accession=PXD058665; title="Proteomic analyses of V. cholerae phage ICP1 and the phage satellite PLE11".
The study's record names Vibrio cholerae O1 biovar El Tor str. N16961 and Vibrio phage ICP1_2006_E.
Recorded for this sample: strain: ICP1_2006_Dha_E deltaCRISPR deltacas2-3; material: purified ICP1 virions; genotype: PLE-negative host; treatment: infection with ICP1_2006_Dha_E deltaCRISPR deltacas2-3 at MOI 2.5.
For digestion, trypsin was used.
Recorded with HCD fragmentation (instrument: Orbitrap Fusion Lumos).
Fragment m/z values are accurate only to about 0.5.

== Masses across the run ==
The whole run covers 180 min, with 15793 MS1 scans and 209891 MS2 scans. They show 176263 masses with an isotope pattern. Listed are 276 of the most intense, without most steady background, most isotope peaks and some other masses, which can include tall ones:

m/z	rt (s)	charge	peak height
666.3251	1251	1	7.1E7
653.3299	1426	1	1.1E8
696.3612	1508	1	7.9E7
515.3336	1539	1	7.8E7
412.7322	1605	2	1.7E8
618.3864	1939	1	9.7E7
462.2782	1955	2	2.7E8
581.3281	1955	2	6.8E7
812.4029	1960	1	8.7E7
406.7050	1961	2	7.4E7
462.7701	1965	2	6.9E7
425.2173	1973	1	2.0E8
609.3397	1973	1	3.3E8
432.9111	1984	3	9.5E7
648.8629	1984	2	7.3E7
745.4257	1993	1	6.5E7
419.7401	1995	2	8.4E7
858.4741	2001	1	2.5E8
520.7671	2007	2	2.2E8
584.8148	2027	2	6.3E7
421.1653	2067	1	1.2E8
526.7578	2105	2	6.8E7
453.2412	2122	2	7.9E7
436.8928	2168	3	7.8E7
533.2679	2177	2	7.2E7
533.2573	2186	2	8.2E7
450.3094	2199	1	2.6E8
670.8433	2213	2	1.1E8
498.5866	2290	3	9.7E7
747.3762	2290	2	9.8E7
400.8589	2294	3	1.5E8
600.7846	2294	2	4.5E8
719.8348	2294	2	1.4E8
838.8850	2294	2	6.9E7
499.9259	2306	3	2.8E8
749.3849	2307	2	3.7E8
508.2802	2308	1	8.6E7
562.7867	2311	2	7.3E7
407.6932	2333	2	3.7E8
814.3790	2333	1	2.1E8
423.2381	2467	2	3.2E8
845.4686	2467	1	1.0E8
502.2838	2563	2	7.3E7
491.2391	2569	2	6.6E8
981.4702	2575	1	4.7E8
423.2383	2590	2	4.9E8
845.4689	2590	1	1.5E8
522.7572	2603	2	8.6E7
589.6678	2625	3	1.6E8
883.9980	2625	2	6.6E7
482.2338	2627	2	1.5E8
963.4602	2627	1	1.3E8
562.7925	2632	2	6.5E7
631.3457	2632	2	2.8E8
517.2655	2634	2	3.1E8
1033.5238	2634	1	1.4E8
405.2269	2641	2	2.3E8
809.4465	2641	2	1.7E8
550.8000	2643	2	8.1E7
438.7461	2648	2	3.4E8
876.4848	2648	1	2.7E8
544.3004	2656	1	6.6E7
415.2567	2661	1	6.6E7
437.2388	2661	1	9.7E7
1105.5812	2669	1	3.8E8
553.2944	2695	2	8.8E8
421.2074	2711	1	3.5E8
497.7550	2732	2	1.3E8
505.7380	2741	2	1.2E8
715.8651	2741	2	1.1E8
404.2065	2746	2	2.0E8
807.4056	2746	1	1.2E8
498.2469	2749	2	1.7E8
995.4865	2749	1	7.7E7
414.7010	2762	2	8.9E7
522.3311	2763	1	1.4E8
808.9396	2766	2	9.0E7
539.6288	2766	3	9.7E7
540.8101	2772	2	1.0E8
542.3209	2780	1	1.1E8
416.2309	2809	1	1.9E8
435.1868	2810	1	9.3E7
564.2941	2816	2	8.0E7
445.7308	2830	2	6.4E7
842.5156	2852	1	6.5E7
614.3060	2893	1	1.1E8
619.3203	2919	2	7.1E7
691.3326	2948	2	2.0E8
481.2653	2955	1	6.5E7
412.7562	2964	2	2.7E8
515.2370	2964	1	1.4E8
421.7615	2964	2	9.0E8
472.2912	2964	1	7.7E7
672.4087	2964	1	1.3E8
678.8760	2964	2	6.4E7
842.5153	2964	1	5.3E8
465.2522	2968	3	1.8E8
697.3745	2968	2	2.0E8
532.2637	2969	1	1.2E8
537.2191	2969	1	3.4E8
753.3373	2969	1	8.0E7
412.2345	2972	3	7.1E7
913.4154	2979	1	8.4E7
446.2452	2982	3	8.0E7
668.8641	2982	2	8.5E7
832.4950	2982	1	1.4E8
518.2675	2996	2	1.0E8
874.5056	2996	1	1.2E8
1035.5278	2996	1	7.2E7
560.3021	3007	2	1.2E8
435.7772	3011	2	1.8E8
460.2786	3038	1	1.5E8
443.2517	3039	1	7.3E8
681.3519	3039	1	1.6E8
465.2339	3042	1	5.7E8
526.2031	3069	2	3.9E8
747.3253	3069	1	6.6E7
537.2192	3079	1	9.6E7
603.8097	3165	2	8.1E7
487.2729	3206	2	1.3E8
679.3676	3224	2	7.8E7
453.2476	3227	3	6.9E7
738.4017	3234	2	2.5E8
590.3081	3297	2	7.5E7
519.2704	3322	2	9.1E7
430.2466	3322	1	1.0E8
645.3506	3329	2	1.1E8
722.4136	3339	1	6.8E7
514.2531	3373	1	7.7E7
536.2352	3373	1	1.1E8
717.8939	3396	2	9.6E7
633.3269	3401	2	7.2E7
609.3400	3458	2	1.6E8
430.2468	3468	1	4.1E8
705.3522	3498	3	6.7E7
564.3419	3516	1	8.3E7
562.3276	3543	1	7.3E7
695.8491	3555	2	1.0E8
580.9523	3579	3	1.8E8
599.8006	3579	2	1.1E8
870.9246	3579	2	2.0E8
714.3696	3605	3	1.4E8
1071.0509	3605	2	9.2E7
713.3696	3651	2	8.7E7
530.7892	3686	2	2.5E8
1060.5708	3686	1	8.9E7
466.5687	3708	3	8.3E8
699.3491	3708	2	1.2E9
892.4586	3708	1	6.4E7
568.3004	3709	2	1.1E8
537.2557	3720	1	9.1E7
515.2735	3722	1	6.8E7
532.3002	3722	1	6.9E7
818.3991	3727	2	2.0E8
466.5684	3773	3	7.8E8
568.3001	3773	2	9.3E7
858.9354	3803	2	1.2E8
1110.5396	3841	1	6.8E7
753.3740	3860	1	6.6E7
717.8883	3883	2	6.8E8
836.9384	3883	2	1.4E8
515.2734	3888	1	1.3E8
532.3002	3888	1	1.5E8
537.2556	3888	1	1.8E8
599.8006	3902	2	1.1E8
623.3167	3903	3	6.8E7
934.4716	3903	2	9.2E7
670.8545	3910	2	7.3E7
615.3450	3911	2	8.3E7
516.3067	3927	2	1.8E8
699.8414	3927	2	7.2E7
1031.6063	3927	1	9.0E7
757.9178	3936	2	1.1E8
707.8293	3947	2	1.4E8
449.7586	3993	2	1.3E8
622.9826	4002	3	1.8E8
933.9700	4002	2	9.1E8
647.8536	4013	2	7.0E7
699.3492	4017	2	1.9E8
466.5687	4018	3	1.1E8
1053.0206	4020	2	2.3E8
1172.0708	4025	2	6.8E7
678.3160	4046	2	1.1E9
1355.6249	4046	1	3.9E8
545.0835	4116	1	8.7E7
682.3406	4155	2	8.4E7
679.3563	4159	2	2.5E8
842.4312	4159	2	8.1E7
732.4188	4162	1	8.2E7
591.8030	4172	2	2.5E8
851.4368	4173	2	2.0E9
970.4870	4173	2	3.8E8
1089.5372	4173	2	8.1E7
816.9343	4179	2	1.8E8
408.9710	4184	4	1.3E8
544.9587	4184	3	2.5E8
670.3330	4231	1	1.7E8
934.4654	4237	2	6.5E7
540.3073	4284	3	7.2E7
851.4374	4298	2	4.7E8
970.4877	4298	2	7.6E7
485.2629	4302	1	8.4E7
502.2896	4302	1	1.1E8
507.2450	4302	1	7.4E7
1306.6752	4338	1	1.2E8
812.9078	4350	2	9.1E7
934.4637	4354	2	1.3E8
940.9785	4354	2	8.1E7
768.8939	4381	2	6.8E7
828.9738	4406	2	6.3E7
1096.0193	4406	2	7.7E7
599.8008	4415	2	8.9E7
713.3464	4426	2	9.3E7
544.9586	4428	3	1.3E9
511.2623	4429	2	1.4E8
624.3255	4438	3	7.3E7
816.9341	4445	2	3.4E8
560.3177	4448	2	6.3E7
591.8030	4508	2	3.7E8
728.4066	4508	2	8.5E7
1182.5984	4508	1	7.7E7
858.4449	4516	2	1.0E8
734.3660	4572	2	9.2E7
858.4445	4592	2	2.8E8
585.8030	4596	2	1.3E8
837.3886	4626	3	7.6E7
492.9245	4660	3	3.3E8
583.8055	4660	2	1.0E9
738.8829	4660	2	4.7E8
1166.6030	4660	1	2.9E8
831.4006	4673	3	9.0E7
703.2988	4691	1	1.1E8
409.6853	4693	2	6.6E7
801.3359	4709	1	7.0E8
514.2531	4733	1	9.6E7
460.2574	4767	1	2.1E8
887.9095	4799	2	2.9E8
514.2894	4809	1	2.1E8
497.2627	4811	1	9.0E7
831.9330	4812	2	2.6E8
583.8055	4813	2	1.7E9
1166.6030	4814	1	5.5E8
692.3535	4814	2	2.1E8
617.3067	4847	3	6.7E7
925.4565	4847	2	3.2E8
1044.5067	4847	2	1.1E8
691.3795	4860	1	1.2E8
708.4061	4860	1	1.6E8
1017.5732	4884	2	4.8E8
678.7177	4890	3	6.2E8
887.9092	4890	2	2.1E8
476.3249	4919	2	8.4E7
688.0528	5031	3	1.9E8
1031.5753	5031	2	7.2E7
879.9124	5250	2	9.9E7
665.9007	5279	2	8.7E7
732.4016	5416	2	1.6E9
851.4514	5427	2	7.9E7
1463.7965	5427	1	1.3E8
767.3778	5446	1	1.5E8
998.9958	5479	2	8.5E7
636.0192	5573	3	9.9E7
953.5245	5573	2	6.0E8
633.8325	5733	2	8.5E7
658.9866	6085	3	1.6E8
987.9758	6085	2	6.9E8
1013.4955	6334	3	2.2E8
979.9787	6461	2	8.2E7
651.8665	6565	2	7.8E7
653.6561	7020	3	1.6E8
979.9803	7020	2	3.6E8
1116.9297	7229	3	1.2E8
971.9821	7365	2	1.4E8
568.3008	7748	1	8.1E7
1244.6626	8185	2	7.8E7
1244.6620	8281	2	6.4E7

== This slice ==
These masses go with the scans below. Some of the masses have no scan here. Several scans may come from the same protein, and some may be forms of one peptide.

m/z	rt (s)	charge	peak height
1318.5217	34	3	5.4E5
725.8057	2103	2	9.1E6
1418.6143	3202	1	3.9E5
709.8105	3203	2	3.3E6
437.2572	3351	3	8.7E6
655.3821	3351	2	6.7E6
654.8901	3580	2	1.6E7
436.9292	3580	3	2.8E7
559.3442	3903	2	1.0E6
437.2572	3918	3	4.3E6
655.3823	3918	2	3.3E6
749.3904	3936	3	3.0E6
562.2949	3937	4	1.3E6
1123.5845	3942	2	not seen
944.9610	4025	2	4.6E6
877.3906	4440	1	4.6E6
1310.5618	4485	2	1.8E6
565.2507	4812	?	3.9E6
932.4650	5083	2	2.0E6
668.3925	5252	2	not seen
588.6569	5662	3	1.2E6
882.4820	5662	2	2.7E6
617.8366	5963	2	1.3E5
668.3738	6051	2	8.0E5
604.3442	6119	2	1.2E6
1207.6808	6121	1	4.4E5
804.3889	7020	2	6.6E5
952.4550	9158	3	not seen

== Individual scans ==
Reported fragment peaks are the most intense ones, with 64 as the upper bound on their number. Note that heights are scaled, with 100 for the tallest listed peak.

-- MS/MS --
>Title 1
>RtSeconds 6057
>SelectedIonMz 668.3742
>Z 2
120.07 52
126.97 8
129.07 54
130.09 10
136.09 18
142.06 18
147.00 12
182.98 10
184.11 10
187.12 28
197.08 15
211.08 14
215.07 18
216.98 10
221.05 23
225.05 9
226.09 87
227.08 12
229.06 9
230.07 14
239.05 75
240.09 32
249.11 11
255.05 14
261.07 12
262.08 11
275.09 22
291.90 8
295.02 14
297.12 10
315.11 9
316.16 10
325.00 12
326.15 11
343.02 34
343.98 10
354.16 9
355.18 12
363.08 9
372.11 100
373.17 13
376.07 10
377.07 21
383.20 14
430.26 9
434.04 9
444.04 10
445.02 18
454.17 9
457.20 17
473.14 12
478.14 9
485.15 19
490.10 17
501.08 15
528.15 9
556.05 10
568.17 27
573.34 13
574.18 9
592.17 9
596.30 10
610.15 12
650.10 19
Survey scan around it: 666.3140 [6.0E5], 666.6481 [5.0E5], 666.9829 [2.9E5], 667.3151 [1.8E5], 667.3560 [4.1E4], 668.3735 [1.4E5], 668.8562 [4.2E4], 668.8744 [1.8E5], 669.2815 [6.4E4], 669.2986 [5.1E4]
Assigned peaks: 147.00 (y1 +Q) | 275.09 (y2 +K) | 372.11 (y3 +P) | 485.15 (y4 +I) | 215.07 (b2 +IT) | 129.07 (y1-18) | 354.16 (y3-18) | 197.08 (b2-18) | 187.12 (a2) | 120.07 (imm F) | 373.17 (y3 iso1)
Top hit: ITFNDLFIPKQ [firm, 99%]

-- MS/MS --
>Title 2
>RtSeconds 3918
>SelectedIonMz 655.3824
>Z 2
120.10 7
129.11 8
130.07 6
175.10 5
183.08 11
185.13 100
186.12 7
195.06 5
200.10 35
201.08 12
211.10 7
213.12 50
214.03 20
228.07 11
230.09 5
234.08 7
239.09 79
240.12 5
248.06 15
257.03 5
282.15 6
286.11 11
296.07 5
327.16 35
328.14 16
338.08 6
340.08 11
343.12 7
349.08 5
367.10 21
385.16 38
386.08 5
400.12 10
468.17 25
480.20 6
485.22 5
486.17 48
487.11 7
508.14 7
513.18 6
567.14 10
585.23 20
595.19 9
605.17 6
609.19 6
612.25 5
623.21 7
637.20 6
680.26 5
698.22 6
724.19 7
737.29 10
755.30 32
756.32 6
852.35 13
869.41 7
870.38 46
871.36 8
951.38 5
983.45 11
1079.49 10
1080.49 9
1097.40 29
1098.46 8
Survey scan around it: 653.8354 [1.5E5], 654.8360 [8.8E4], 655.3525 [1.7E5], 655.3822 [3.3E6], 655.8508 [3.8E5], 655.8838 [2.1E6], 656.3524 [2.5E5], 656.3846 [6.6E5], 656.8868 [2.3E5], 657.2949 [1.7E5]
Assigned peaks: 248.06 (y2 +TK) | 385.16 (y3 +H) | 486.17 (y4 +T) | 585.23 (y5 +V) | 755.30 (y7 +GL) | 870.38 (y8 +N(deam)) | 983.45 (y9 +I) | 1097.40 (y10 +N) | 213.12 (b2 +IV) | 327.16 (b3 +N) | 612.25 (b6 +IN(deam)G) | 129.11 (y1-18) | 230.09 (y2-18) | 367.10 (y3-18) | 468.17 (y4-18) | 567.14 (y5-18) | 680.26 (y6-18) | 737.29 (y7-18) | 852.35 (y8-18) | 1079.49 (y10-18) | 195.06 (b2-18) | 595.19 (b6-17) | 185.13 (a2) | 386.08 (y3 iso1) | 487.11 (y4 iso1) | 756.32 (y7 iso1) | 871.36 (y8 iso1) | 1098.46 (y10 iso1)
Top hit: IVNIN(deam)GLVTHTK [good, 95%]

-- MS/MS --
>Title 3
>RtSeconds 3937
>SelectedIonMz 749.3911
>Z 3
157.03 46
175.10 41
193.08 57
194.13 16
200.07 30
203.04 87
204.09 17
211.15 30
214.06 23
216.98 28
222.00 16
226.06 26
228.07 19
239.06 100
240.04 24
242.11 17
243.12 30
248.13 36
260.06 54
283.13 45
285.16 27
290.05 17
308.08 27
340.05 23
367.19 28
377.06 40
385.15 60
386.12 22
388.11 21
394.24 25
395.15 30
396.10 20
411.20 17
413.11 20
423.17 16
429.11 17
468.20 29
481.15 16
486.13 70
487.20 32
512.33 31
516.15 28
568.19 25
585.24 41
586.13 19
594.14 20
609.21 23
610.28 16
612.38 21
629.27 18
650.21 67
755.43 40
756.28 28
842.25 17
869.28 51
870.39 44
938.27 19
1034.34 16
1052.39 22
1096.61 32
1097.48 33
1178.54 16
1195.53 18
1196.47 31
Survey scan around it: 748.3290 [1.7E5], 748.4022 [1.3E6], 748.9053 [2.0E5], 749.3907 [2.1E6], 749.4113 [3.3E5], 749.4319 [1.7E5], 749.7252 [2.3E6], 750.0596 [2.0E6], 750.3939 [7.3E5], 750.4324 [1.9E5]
Against scan 2, the neutral mass is about 936.40 Da heavier. Shared peaks include that scan's y2, y3, y4, y5 and y7.
Assigned peaks: 248.13 (y2 +TK) | 385.15 (y3 +H) | 193.08 (y3^2) | 486.13 (y4 +T) | 585.24 (y5 +V) | 755.43 (y7 +GL) | 1096.61 (y10 +NIN) | 1195.53 (y11 +V) | 203.04 (b2 +SD) | 260.06 (b3 +G) | 423.17 (b4 +Y) | 938.27 (b9) | 367.19 (y3-18) | 468.20 (y4-18) | 242.11 (b3-18) | 175.10 (a2) | 869.28 (y16^2 or y8) | 386.12 (y3 iso1) | 586.13 (y5 iso1)
Top hit: SDGYSEGNKIVNINGLVTHTK [firm, 99%]

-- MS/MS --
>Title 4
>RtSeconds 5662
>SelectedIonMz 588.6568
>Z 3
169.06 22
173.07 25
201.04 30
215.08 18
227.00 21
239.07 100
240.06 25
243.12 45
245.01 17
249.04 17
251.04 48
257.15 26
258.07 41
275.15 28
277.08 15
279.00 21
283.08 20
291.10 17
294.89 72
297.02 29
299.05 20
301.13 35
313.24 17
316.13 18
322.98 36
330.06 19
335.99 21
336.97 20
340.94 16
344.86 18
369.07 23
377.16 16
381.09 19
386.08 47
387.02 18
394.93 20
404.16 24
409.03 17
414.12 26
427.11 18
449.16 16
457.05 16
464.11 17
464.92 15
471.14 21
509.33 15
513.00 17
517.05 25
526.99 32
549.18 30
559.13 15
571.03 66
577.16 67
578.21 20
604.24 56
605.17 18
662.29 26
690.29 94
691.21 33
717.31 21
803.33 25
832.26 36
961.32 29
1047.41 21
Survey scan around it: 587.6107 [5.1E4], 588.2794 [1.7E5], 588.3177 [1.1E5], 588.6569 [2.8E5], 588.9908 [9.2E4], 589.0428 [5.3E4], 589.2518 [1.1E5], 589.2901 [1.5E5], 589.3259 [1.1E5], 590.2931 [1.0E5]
Assigned peaks: 275.15 (y2 +QK) | 404.16 (y3 +E) | 517.05 (y4 +L) | 604.24 (y5 +S) | 717.31 (y6 +L) | 832.26 (y7 +D) | 961.32 (y8 +E) | 301.13 (b3 +KGD) | 464.11 (b4 +Y) | 577.16 (b5 +L) | 690.29 (b6 +L) | 803.33 (b7 +L) | 1047.41 (b9 +ED) | 257.15 (y2-18) | 169.06 (b2-17) | 283.08 (b3-18) | 559.13 (b5-18) | 578.21 (b5 iso1) | 605.17 (y5 iso1) | 691.21 (b6 iso1)
Top hit: KGDYLLLEDLSLEQK [firm, 99%]

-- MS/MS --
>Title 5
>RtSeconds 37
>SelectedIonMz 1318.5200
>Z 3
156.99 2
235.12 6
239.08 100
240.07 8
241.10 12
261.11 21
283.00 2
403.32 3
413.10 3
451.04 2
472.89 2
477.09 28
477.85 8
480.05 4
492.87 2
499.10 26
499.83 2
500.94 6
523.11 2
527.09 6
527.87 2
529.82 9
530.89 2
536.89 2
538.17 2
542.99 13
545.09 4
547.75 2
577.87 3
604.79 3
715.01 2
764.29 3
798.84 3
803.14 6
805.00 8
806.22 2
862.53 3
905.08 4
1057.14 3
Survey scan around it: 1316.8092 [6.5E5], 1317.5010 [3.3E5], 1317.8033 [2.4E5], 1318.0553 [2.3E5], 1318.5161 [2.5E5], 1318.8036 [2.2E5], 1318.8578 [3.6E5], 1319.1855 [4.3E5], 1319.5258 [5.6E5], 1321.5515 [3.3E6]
Assigned peaks: none made
Top hit: no confident match

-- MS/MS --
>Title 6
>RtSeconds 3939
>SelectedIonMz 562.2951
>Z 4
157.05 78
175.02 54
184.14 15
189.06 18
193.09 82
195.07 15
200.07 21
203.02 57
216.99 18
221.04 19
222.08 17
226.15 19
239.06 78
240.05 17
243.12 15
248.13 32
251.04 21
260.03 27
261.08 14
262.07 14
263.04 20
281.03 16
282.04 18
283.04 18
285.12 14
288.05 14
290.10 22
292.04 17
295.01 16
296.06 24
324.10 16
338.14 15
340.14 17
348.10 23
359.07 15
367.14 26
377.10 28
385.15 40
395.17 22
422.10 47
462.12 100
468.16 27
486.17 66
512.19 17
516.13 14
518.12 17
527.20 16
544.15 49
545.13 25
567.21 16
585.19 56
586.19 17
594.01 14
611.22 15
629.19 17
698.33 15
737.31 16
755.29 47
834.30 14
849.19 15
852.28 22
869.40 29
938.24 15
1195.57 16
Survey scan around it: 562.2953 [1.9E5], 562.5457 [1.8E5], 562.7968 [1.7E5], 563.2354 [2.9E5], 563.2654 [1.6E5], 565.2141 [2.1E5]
The same neutral mass as scan 3, at another charge and at about the same time. The peaks in common include scan 3's b9, y2, y3, y3^2, y4, y5, y7 and y11.
Assigned peaks: 248.13 (y2 +TK) | 385.15 (y3 +H) | 193.09 (y3^2) | 486.17 (y4 +T) | 585.19 (y5 +V) | 698.33 (y6 +L) | 755.29 (y7 +G) | 869.40 (y8 +N) | 1195.57 (y11 +VNI) | 203.02 (b2 +SD) | 260.03 (b3 +G) | 938.24 (b9) | 367.14 (y3-18) | 468.16 (y4-18) | 175.02 (a2) | 737.31 (b14-18^2 or y7-18) | 586.19 (y5 iso1)
Top hit: SDGYSEGNKIVNINGLVTHTK [firm, 99%]

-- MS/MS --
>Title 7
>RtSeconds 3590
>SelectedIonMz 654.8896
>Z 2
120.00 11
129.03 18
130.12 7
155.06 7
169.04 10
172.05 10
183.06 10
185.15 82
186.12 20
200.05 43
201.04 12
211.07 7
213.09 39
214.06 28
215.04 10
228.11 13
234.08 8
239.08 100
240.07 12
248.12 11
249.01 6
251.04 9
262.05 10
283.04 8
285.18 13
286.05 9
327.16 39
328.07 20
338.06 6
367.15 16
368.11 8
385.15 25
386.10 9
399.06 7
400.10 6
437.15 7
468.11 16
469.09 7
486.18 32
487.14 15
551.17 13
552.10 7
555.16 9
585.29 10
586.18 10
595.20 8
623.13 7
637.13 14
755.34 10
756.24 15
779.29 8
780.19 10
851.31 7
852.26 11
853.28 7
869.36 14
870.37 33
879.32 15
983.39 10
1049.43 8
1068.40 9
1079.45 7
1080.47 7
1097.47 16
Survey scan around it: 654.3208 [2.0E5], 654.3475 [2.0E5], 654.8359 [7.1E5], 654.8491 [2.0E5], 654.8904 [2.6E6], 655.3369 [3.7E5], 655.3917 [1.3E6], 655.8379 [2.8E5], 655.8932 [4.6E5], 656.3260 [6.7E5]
Relative to scan 2, this peptide measures about 0.99 Da lighter. Shared peaks include that scan's b2, b3, y2, y3, y4, y5 and y7.
Assigned peaks: 248.12 (y2 +TK) | 385.15 (y3 +H) | 486.18 (y4 +T) | 585.29 (y5 +V) | 755.34 (y7 +GL) | 869.36 (y8 +N) | 213.09 (b2 +IV) | 327.16 (b3 +N) | 129.03 (y1-18) | 367.15 (y3-18) | 851.31 (y8-18) | 1079.45 (y10-17) | 185.15 (a2) | 386.10 (y3 iso1)
Top hit: IVNINGLVTHTK [firm, 99%]

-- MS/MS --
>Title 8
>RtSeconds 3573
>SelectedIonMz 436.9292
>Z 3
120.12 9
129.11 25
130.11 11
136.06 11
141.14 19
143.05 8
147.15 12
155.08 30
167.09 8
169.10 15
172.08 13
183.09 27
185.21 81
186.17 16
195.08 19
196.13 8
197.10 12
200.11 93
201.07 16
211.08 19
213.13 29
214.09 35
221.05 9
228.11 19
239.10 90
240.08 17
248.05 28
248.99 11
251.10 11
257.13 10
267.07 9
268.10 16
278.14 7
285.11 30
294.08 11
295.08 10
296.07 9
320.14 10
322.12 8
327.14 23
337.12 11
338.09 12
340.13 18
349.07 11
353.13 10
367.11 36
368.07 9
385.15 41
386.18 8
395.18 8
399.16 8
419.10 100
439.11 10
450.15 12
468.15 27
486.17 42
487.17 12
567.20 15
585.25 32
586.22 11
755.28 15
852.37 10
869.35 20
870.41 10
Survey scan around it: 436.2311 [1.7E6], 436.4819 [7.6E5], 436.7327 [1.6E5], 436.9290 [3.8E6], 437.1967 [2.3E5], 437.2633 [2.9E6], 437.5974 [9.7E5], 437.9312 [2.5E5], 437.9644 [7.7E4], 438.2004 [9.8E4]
Same neutral mass as scan 7, at another charge and at about the same time. The peaks in common include scan 7's b2, b3, y2, y3, y4, y5, y7 and y8.
Assigned peaks: 147.15 (y1 +K) | 248.05 (y2 +T) | 385.15 (y3 +H) | 486.17 (y4 +T) | 585.25 (y5 +V) | 755.28 (y7 +GL) | 869.35 (y8 +N) | 213.13 (b2 +IV) | 327.14 (b3 +N) | 278.14 (b5^2 +IN) | 367.11 (y3-18) | 468.15 (y4-18) | 195.08 (b2-18) | 185.21 (a2) | 386.18 (y3 iso1) | 487.17 (y4 iso1) | 586.22 (y5 iso1) | 870.41 (y8 iso1)
Top hit: IVNINGLVTHTK [firm, 99%]

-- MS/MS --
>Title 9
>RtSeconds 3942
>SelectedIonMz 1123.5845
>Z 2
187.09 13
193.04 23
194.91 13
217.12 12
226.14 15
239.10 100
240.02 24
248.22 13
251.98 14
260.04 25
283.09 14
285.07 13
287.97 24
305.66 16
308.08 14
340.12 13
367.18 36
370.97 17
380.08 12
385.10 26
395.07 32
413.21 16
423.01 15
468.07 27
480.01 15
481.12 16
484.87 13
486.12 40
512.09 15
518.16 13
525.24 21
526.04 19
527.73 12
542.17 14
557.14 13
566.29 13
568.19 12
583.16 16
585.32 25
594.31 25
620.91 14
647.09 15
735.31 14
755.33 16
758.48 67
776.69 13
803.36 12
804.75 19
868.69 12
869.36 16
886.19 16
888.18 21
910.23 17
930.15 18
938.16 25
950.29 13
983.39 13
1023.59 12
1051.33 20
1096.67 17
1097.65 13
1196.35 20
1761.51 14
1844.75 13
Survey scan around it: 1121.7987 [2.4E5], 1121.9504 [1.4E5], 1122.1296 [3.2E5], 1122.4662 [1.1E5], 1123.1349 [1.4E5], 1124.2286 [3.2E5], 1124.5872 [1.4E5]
The same neutral mass as scan 3, in a different charge state and at about the same time. The peaks in common include scan 3's b4, b9, y2, y3, y4, y5, y7 and y10.
Assigned peaks: 248.22 (y2 +TK) | 385.10 (y3 +H) | 486.12 (y4 +T) | 585.32 (y5 +V) | 755.33 (y7 +GL) | 869.36 (y8 +N) | 1096.67 (y10 +NI) | 260.04 (b3 +SDG) | 423.01 (b4 +Y) | 938.16 (b9) | 1051.33 (b10 +I) | 367.18 (y3-18) | 468.07 (y4-18) | 568.19 (y5-17) | 1844.75 (b18-17) | 395.07 (a4) | 910.23 (a9) | 1097.65 (y10 iso1)
Top hit: SDGYSEGNKIVNINGLVTHTK [firm, 99%]

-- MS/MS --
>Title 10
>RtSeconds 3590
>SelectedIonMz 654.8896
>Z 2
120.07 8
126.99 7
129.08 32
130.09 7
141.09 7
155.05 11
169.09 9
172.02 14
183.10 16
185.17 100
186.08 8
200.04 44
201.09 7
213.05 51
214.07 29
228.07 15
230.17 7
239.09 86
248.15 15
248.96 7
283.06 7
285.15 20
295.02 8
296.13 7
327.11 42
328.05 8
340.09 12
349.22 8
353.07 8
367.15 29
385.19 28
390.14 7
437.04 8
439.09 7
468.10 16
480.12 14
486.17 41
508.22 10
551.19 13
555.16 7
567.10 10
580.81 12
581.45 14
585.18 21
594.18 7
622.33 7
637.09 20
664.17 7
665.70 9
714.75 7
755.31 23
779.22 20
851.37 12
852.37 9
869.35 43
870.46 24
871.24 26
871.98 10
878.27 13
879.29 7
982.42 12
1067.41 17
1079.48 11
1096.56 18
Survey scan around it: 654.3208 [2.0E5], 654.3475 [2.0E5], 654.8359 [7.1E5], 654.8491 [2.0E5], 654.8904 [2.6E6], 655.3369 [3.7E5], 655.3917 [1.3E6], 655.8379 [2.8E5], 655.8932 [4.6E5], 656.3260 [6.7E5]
The same precursor as scan 7 and at about the same time. Shared peaks include scan 7's b2, b3, y2, y3, y4, y5, y7 and y8.
Assigned peaks: 248.15 (y2 +TK) | 385.19 (y3 +H) | 486.17 (y4 +T) | 585.18 (y5 +V) | 755.31 (y7 +GL) | 869.35 (y8 +N) | 982.42 (y9 +I) | 1096.56 (y10 +N) | 213.05 (b2 +IV) | 327.11 (b3 +N) | 129.08 (y1-18) | 230.17 (y2-18) | 367.15 (y3-18) | 468.10 (y4-18) | 851.37 (y8-18) | 1079.48 (y10-17) | 594.18 (b6-17) | 185.17 (a2) | 870.46 (y8 iso1)
Top hit: IVNINGLVTHTK [firm, 99%]

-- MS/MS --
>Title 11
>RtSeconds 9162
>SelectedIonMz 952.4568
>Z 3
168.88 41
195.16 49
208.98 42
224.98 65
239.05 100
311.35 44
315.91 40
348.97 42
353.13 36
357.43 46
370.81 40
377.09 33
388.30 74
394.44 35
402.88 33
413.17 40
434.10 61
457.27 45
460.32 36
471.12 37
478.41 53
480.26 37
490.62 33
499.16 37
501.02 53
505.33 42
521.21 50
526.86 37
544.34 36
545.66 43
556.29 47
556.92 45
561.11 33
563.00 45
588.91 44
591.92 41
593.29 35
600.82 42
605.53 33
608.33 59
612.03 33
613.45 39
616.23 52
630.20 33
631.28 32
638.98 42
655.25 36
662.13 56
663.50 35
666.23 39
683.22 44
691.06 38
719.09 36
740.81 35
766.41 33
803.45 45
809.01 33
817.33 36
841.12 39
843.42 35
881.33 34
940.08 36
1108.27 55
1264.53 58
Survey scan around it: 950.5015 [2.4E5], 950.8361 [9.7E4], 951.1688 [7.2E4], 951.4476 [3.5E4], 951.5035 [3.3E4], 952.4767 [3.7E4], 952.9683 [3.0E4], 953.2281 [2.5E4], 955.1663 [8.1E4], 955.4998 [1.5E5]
Assigned peaks: 881.33 (y17^2)
Top hit: MSYVYFQSSGGDLIC(cam)LDATSAVEVNK picked at isotope +1 [speculative, 35%]

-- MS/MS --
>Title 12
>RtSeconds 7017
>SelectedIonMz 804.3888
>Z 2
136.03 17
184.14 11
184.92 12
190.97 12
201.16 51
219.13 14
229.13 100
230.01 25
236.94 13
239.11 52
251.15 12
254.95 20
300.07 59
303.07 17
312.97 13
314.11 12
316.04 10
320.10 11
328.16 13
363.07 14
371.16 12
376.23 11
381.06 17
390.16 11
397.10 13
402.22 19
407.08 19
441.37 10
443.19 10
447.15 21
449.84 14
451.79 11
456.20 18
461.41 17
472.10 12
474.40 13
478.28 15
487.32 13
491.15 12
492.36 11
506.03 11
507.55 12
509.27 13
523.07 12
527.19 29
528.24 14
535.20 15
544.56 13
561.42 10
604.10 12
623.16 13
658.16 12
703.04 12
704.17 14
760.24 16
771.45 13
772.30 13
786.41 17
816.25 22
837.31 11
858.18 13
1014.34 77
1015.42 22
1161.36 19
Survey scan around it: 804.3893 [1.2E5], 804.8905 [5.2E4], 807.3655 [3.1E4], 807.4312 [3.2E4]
Assigned peaks: 509.27 (y5) | 816.25 (y7 +FC(cam)) | 1014.34 (y9 +PT) | 1161.36 (y10 +F) | 229.13 (b2 +DL) | 300.07 (b3 +A) | 447.15 (b4 +F) | 491.15 (y5-18) | 201.16 (a2) | 1015.42 (y9 iso1)
Top hit: DLAFFPTFC(cam)GSAFK [firm, 99%]

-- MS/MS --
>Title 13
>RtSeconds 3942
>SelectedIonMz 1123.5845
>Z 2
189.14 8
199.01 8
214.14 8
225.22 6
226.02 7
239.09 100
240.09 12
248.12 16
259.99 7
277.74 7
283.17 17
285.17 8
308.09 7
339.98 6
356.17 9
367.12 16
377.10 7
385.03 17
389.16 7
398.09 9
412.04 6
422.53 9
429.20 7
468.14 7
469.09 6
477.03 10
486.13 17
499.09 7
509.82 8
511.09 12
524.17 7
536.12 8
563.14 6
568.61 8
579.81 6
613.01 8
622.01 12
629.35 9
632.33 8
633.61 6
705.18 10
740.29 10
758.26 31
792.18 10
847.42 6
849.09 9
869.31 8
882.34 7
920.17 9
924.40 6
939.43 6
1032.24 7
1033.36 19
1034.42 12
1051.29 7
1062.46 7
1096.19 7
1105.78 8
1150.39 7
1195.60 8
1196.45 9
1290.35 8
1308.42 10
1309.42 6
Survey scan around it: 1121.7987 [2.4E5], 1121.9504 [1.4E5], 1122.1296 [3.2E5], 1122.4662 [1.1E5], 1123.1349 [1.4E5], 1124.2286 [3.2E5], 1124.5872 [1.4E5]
The same precursor as scan 9 and at about the same time. Shared peaks include that scan's b3, b10, y2, y3, y4 and y8.
Assigned peaks: 248.12 (y2 +TK) | 385.03 (y3 +H) | 486.13 (y4 +T) | 869.31 (y8) | 1195.60 (y11 +VNI) | 1308.42 (y12 +I) | 259.99 (b3 +SDG) | 509.82 (b5 +YS) | 1051.29 (b10) | 1150.39 (b11 +V) | 367.12 (y3-18) | 468.14 (y4-18) | 792.18 (b8-18) | 920.17 (b9-18) | 1033.36 (b10-18) | 1034.42 (b10-18 iso1) | 1309.42 (y12 iso1)
Top hit: SDGYSEGNKIVNINGLVTHTK [firm, 99%]

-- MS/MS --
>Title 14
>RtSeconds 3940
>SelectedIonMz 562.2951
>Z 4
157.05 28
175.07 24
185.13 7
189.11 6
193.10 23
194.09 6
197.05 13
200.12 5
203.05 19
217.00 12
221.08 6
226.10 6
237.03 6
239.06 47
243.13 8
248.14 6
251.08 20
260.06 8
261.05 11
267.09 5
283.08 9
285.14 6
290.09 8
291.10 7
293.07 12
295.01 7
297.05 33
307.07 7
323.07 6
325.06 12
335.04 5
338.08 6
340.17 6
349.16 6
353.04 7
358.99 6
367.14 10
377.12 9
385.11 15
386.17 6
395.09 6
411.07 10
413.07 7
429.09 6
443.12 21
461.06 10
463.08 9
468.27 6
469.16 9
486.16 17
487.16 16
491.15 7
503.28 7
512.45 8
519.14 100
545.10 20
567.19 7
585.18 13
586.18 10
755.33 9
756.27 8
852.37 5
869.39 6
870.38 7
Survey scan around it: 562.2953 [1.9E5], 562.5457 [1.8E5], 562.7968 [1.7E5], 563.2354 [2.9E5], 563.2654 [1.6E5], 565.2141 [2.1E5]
Same precursor as scan 6 and at about the same time. Shared peaks include that scan's b3, y2, y3, y3^2, y4, y5, y7 and y8.
Assigned peaks: 248.14 (y2 +TK) | 385.11 (y3 +H) | 193.10 (y3^2) | 486.16 (y4 +T) | 585.18 (y5 +V) | 293.07 (y5^2) | 755.33 (y7 +GL) | 869.39 (y8 +N) | 203.05 (b2 +SD) | 260.06 (b3 +G) | 367.14 (y3-18) | 469.16 (y4-17) | 852.37 (y8-17) | 175.07 (a2) | 395.09 (a4)
Top hit: SDGYSEGNKIVNINGLVTHTK [good, 90%]

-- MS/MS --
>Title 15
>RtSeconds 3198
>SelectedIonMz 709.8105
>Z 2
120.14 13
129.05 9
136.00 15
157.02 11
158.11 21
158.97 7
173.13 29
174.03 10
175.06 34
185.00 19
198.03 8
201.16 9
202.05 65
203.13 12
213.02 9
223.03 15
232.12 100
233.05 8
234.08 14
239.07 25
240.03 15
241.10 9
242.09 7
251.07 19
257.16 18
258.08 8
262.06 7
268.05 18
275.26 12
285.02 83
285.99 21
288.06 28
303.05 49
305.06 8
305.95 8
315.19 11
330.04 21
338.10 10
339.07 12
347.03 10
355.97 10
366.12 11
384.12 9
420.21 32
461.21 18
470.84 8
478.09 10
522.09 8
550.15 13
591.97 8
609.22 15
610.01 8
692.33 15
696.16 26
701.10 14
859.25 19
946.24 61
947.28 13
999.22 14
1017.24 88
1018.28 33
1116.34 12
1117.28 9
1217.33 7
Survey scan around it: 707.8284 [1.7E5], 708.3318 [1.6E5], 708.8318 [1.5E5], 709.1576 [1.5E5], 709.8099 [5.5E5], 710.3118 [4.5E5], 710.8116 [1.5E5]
Assigned peaks: 175.06 (y1 +R) | 232.12 (y2 +G) | 347.03 (y3 +D) | 478.09 (y4 +M) | 609.22 (y5 +M) | 696.16 (y6 +S) | 859.25 (y7 +Y) | 946.24 (y8 +S) | 1017.24 (y9 +A) | 1116.34 (y10 +V) | 1217.33 (y11 +T) | 202.05 (b2 +SN) | 303.05 (b3 +T) | 157.02 (y1-18) | 158.11 (y1-17) | 330.04 (y3-17) | 185.00 (b2-17) | 285.02 (b3-18) | 384.12 (b4-18) | 136.00 (imm Y) | 947.28 (y8 iso1) | 1018.28 (y9 iso1) | 1117.28 (y10 iso1)
Top hit: SNTVASYSMMDGR [firm, 99%]

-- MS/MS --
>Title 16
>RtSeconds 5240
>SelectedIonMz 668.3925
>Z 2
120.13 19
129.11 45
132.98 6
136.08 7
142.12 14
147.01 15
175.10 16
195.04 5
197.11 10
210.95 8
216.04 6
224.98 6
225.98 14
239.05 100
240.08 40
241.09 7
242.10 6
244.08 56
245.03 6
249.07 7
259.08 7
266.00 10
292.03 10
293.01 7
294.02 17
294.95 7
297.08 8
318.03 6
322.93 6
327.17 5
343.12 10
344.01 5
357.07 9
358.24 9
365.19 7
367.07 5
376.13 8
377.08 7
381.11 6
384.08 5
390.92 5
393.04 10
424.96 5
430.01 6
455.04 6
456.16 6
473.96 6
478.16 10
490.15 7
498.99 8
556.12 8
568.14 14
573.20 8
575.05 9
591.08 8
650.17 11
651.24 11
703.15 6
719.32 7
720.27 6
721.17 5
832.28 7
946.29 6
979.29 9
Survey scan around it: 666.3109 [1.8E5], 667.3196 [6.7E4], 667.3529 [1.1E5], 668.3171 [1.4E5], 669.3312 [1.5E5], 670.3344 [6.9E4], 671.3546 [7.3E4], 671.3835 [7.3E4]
Assigned peaks: 147.01 (y1 +K) | 244.08 (y2 +P) | 357.07 (y3 +I) | 242.10 (b2 +KI) | 343.12 (b3 +T) | 719.32 (b6 +FND) | 832.28 (b7 +L) | 979.29 (b8 +F) | 129.11 (y1-18) | 225.98 (y2-18) | 224.98 (b2-17) | 120.13 (imm F)
Top hit: KITFNDLFIPK [firm, 99%]

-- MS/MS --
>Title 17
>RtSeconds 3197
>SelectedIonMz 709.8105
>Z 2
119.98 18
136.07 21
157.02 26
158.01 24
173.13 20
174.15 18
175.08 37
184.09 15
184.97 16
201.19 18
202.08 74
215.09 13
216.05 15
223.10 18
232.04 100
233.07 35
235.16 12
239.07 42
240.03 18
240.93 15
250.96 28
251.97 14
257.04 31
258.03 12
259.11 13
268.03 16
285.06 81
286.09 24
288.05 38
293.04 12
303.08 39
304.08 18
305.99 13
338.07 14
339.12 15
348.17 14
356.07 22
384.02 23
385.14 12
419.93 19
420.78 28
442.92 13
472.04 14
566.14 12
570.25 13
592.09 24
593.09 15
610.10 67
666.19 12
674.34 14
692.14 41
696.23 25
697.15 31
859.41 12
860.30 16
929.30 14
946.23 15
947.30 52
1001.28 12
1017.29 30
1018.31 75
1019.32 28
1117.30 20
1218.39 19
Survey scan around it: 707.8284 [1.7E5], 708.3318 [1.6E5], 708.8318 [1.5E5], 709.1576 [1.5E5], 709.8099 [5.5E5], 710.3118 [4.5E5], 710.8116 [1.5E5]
Same precursor as scan 15 and at about the same time. Shared peaks include scan 15's b2, b3, y1, y2, y6, y7, y8 and y9.
Assigned peaks: 175.08 (y1 +R) | 232.04 (y2 +G) | 696.23 (y6) | 859.41 (y7 +Y) | 946.23 (y8 +S) | 1017.29 (y9 +A) | 666.19 (y12^2 +NTV) | 202.08 (b2 +SN) | 303.08 (b3 +T) | 157.02 (y1-18) | 215.09 (y2-17) | 929.30 (y8-17) | 184.09 (b2-18) | 184.97 (b2-17) | 285.06 (b3-18) | 136.07 (imm Y)
Top hit: SNTVASYSMMDGR [firm, 99%]

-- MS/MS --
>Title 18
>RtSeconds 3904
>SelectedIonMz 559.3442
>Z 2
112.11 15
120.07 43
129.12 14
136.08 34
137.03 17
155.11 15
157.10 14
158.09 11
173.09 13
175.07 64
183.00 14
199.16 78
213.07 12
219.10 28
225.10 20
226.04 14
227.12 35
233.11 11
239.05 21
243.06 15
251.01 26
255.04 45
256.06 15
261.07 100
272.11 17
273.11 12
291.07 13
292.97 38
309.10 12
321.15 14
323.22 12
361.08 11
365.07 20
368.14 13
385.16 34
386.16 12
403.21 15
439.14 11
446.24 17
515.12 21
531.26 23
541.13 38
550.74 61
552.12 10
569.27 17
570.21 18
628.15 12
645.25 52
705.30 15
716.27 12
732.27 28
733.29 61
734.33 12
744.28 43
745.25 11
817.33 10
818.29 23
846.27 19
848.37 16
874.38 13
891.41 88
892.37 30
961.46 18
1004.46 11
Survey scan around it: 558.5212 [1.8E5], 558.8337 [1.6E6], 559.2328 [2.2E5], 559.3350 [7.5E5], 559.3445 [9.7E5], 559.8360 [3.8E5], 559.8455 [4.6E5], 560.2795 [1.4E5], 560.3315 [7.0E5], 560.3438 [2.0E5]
Assigned peaks: 175.07 (y1 +R) | 403.21 (y3 +LD) | 531.26 (y4 +K) | 645.25 (y5 +N) | 323.22 (y5^2) | 744.28 (y6 +V) | 891.41 (y7 +F) | 446.24 (y7^2) | 1004.46 (y8 +I) | 227.12 (b2 +LI) | 157.10 (y1-18) | 272.11 (y2-18) | 385.16 (y3-18) | 874.38 (y7-17) | 569.27 (b5-18) | 570.21 (b5-17) | 199.16 (a2) | 550.74 (parent-18^2) | 120.07 (imm F) | 745.25 (y6 iso1) | 892.37 (y7 iso1)
Top hit: LIFVNKLDR [firm, 99%]

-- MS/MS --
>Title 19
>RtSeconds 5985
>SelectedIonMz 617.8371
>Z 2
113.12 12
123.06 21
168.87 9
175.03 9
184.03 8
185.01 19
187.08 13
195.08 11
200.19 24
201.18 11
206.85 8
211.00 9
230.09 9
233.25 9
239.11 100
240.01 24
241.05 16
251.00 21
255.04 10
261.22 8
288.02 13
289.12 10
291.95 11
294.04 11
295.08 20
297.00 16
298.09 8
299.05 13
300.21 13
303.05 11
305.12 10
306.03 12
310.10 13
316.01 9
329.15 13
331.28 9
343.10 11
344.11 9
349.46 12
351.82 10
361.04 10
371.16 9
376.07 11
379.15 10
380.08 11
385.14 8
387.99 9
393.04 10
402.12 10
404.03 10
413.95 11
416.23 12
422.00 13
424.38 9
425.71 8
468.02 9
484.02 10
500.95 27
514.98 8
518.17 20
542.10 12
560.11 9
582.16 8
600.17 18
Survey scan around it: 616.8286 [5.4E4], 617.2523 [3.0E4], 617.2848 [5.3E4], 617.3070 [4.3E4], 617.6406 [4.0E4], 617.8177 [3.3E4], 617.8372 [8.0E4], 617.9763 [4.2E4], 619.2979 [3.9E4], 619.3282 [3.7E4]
Assigned peaks: 175.03 (y1 +R) | 518.17 (b4)
Top hit: M(ox)NQQLTVTKR [fair, 65%]

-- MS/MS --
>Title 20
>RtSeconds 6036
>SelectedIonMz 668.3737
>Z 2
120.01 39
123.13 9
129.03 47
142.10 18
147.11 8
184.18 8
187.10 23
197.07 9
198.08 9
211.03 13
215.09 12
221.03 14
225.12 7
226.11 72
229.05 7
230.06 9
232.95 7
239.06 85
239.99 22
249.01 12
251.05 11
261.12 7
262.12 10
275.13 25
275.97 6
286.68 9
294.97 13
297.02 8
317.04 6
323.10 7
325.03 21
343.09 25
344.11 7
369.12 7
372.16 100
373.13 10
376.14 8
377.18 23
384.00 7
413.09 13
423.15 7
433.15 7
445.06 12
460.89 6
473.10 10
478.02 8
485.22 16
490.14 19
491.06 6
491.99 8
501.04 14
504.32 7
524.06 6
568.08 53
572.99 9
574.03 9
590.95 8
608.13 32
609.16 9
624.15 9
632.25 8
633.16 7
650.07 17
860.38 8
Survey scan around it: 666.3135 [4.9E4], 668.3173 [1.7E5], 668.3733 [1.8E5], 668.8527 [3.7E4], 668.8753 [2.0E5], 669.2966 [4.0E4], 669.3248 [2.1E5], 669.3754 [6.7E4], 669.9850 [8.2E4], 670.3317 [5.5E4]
The same precursor as scan 1 and at about the same time. Shared peaks include that scan's b2, y1, y2, y3 and y4.
Assigned peaks: 147.11 (y1 +Q) | 275.13 (y2 +K) | 372.16 (y3 +P) | 485.22 (y4 +I) | 632.25 (y5 +F) | 860.38 (y7 +DL) | 215.09 (b2 +IT) | 129.03 (y1-18) | 197.07 (b2-18) | 187.10 (a2) | 120.01 (imm F) | 373.13 (y3 iso1)
Top hit: ITFNDLFIPKQ [firm, 99%]

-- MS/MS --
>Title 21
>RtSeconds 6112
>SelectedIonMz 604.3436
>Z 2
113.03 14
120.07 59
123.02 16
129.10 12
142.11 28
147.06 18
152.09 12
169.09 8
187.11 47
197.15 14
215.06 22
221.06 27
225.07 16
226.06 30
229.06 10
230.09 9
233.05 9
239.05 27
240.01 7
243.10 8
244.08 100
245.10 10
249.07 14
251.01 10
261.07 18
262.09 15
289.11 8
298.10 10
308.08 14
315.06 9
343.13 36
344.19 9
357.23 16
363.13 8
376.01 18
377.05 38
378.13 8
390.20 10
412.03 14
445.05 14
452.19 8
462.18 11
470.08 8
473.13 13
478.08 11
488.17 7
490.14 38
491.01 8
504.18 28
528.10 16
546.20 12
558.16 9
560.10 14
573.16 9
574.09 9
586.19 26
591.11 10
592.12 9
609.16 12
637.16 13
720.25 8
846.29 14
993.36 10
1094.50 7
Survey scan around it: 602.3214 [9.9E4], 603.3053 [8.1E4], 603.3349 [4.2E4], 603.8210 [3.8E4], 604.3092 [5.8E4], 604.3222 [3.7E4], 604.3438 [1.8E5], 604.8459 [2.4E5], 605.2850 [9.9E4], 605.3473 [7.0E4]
Compared with scan 20, the neutral mass is about 128.06 Da lighter. Shared peaks include scan 20's b2. Moved by the same mass: that scan's y2 to 147.06 (y1 here), y3 to 244.08 (y2 here), y4 to 357.23 (y3 here), y5 to 504.18 (y4 here).
Assigned peaks: 147.06 (y1 +K) | 244.08 (y2 +P) | 357.23 (y3 +I) | 504.18 (y4 +F) | 846.29 (y7 +NDL) | 993.36 (y8 +F) | 1094.50 (y9 +T) | 215.06 (b2 +IT) | 591.11 (b5 +FND) | 129.10 (y1-18) | 226.06 (y2-18) | 488.17 (y8-18^2) | 197.15 (b2-18) | 573.16 (b5-18) | 187.11 (a2) | 120.07 (imm F)
Top hit: ITFNDLFIPK [firm, 99%]

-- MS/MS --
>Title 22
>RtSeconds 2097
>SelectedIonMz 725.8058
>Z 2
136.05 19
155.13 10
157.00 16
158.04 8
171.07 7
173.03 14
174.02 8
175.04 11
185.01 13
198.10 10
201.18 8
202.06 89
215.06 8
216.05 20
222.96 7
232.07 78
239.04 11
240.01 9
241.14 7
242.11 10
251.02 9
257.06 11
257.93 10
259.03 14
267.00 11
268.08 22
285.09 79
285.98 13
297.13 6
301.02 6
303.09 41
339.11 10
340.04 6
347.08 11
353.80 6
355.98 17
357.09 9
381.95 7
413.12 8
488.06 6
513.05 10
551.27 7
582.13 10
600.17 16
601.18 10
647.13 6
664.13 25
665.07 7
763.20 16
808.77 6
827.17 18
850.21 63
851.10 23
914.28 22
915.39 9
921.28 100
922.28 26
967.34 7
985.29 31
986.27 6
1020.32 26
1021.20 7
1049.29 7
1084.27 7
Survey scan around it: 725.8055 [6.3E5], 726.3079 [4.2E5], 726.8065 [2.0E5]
Against scan 15, this peptide measures about 31.99 Da heavier. The peaks in common include that scan's b2, b3, y1, y2 and y3. Moved by the same mass: scan 15's y9 to 1049.29.
Assigned peaks: 175.04 (y1 +R) | 232.07 (y2 +G) | 347.08 (y3 +D) | 1049.29 (y9) | 202.06 (b2 +SN) | 303.09 (b3 +T) | 157.00 (y1-18) | 215.06 (y2-17) | 185.01 (b2-17) | 285.09 (b3-18) | 136.05 (imm Y)
Top hit: SNTVASYSM(ox)M(ox)DGR [firm, 99%]

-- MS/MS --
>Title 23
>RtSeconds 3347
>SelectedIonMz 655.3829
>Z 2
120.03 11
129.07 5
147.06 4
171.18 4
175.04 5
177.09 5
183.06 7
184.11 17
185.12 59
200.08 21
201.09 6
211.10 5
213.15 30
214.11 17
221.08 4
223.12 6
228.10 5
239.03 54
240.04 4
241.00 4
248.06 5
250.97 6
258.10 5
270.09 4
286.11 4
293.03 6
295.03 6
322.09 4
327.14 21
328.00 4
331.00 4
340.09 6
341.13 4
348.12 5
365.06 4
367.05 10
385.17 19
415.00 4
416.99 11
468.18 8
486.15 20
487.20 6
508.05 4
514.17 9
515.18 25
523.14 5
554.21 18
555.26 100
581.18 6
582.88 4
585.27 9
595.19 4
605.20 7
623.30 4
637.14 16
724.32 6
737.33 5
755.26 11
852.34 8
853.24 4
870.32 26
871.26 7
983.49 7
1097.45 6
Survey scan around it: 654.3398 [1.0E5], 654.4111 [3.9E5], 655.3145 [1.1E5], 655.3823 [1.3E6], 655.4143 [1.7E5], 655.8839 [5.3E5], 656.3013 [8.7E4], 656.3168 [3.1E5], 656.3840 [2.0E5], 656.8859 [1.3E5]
Same precursor as scan 2, but 10 min earlier. Recurring here: scan 2's y2, y3, y4, y5, y7, y8, y9 and y10.
Assigned peaks: 147.06 (y1 +K) | 248.06 (y2 +T) | 385.17 (y3 +H) | 486.15 (y4 +T) | 585.27 (y5 +V) | 755.26 (y7 +GL) | 870.32 (y8 +N(deam)) | 983.49 (y9 +I) | 1097.45 (y10 +N) | 213.15 (b2 +IV) | 327.14 (b3 +N) | 555.26 (b5 +IN(deam)) | 129.07 (y1-18) | 367.05 (y3-18) | 468.18 (y4-18) | 737.33 (y7-18) | 852.34 (y8-18) | 595.19 (b6-17) | 185.12 (a2) | 487.20 (y4 iso1) | 853.24 (y8-18 iso1) | 871.26 (y8 iso1)
Top hit: IVNIN(deam)GLVTHTK [firm, 99%]

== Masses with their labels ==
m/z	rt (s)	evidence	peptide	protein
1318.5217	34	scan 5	no label	-
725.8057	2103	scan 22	SNTVASYSM(ox)M(ox)DGR	ORF78
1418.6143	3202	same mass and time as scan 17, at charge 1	SNTVASYSMMDGR	ORF78
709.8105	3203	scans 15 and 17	SNTVASYSMMDGR	ORF78
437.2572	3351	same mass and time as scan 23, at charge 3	IVNIN(deam)GLVTHTK	ORF78
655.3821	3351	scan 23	IVNIN(deam)GLVTHTK	ORF78
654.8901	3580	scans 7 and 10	IVNINGLVTHTK	ORF78
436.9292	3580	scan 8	IVNINGLVTHTK	ORF78
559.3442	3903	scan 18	LIFVNKLDR	fusA2
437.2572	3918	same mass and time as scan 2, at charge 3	IVNIN(deam)GLVTHTK	ORF78
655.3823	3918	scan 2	IVNIN(deam)GLVTHTK	ORF78
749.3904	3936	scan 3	SDGYSEGNKIVNINGLVTHTK	ORF78
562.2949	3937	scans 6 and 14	SDGYSEGNKIVNINGLVTHTK	ORF78
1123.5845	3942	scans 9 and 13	SDGYSEGNKIVNINGLVTHTK	ORF78
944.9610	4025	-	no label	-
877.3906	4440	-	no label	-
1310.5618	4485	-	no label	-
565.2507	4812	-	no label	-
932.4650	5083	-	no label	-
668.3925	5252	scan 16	KITFNDLFIPK	ORF205
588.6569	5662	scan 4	KGDYLLLEDLSLEQK	ORF205
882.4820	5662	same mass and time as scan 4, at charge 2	KGDYLLLEDLSLEQK	ORF205
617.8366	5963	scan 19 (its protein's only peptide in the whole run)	M(ox)NQQLTVTKR (uncertain)	Ribonucleoside-diphosphate reductase (Q9KSK0), if the peptide is right (rests on one peptide)
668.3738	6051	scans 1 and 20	ITFNDLFIPKQ	ORF205
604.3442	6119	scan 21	ITFNDLFIPK	ORF205
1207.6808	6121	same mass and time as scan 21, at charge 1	ITFNDLFIPK	ORF205
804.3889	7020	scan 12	DLAFFPTFC(cam)GSAFK	fusA2
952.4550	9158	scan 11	MSYVYFQSSGGDLIC(cam)LDATSAVEVNK picked at isotope +1 (only a guess)	ORF78, if the peptide is right

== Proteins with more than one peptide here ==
- Scans 1, 4, 16, 20 and 21: 4 peptides of Uncharacterized protein ORF205 (ORF205, F1D1M9, Vibrio phage ICP1). These scans cover residues 95-109 and 153-164 of its 164 residues.
- Scans 2, 3, 6, 7, 8, 9, 10, 13, 14, 15, 17, 22 and 23: 3 peptides of Uncharacterized protein ORF78 (ORF78, F1D1A0, Vibrio phage ICP1). These scans cover residues 27-39 and 42-62 of its 204 residues. Scan 11 may belong here too.
- Scans 12 and 18: 2 peptides of Elongation factor G 2 (fusA2, Q9KPM5, Vibrio cholerae). These scans cover residues 128-136 and 248-261 of its 695 residues.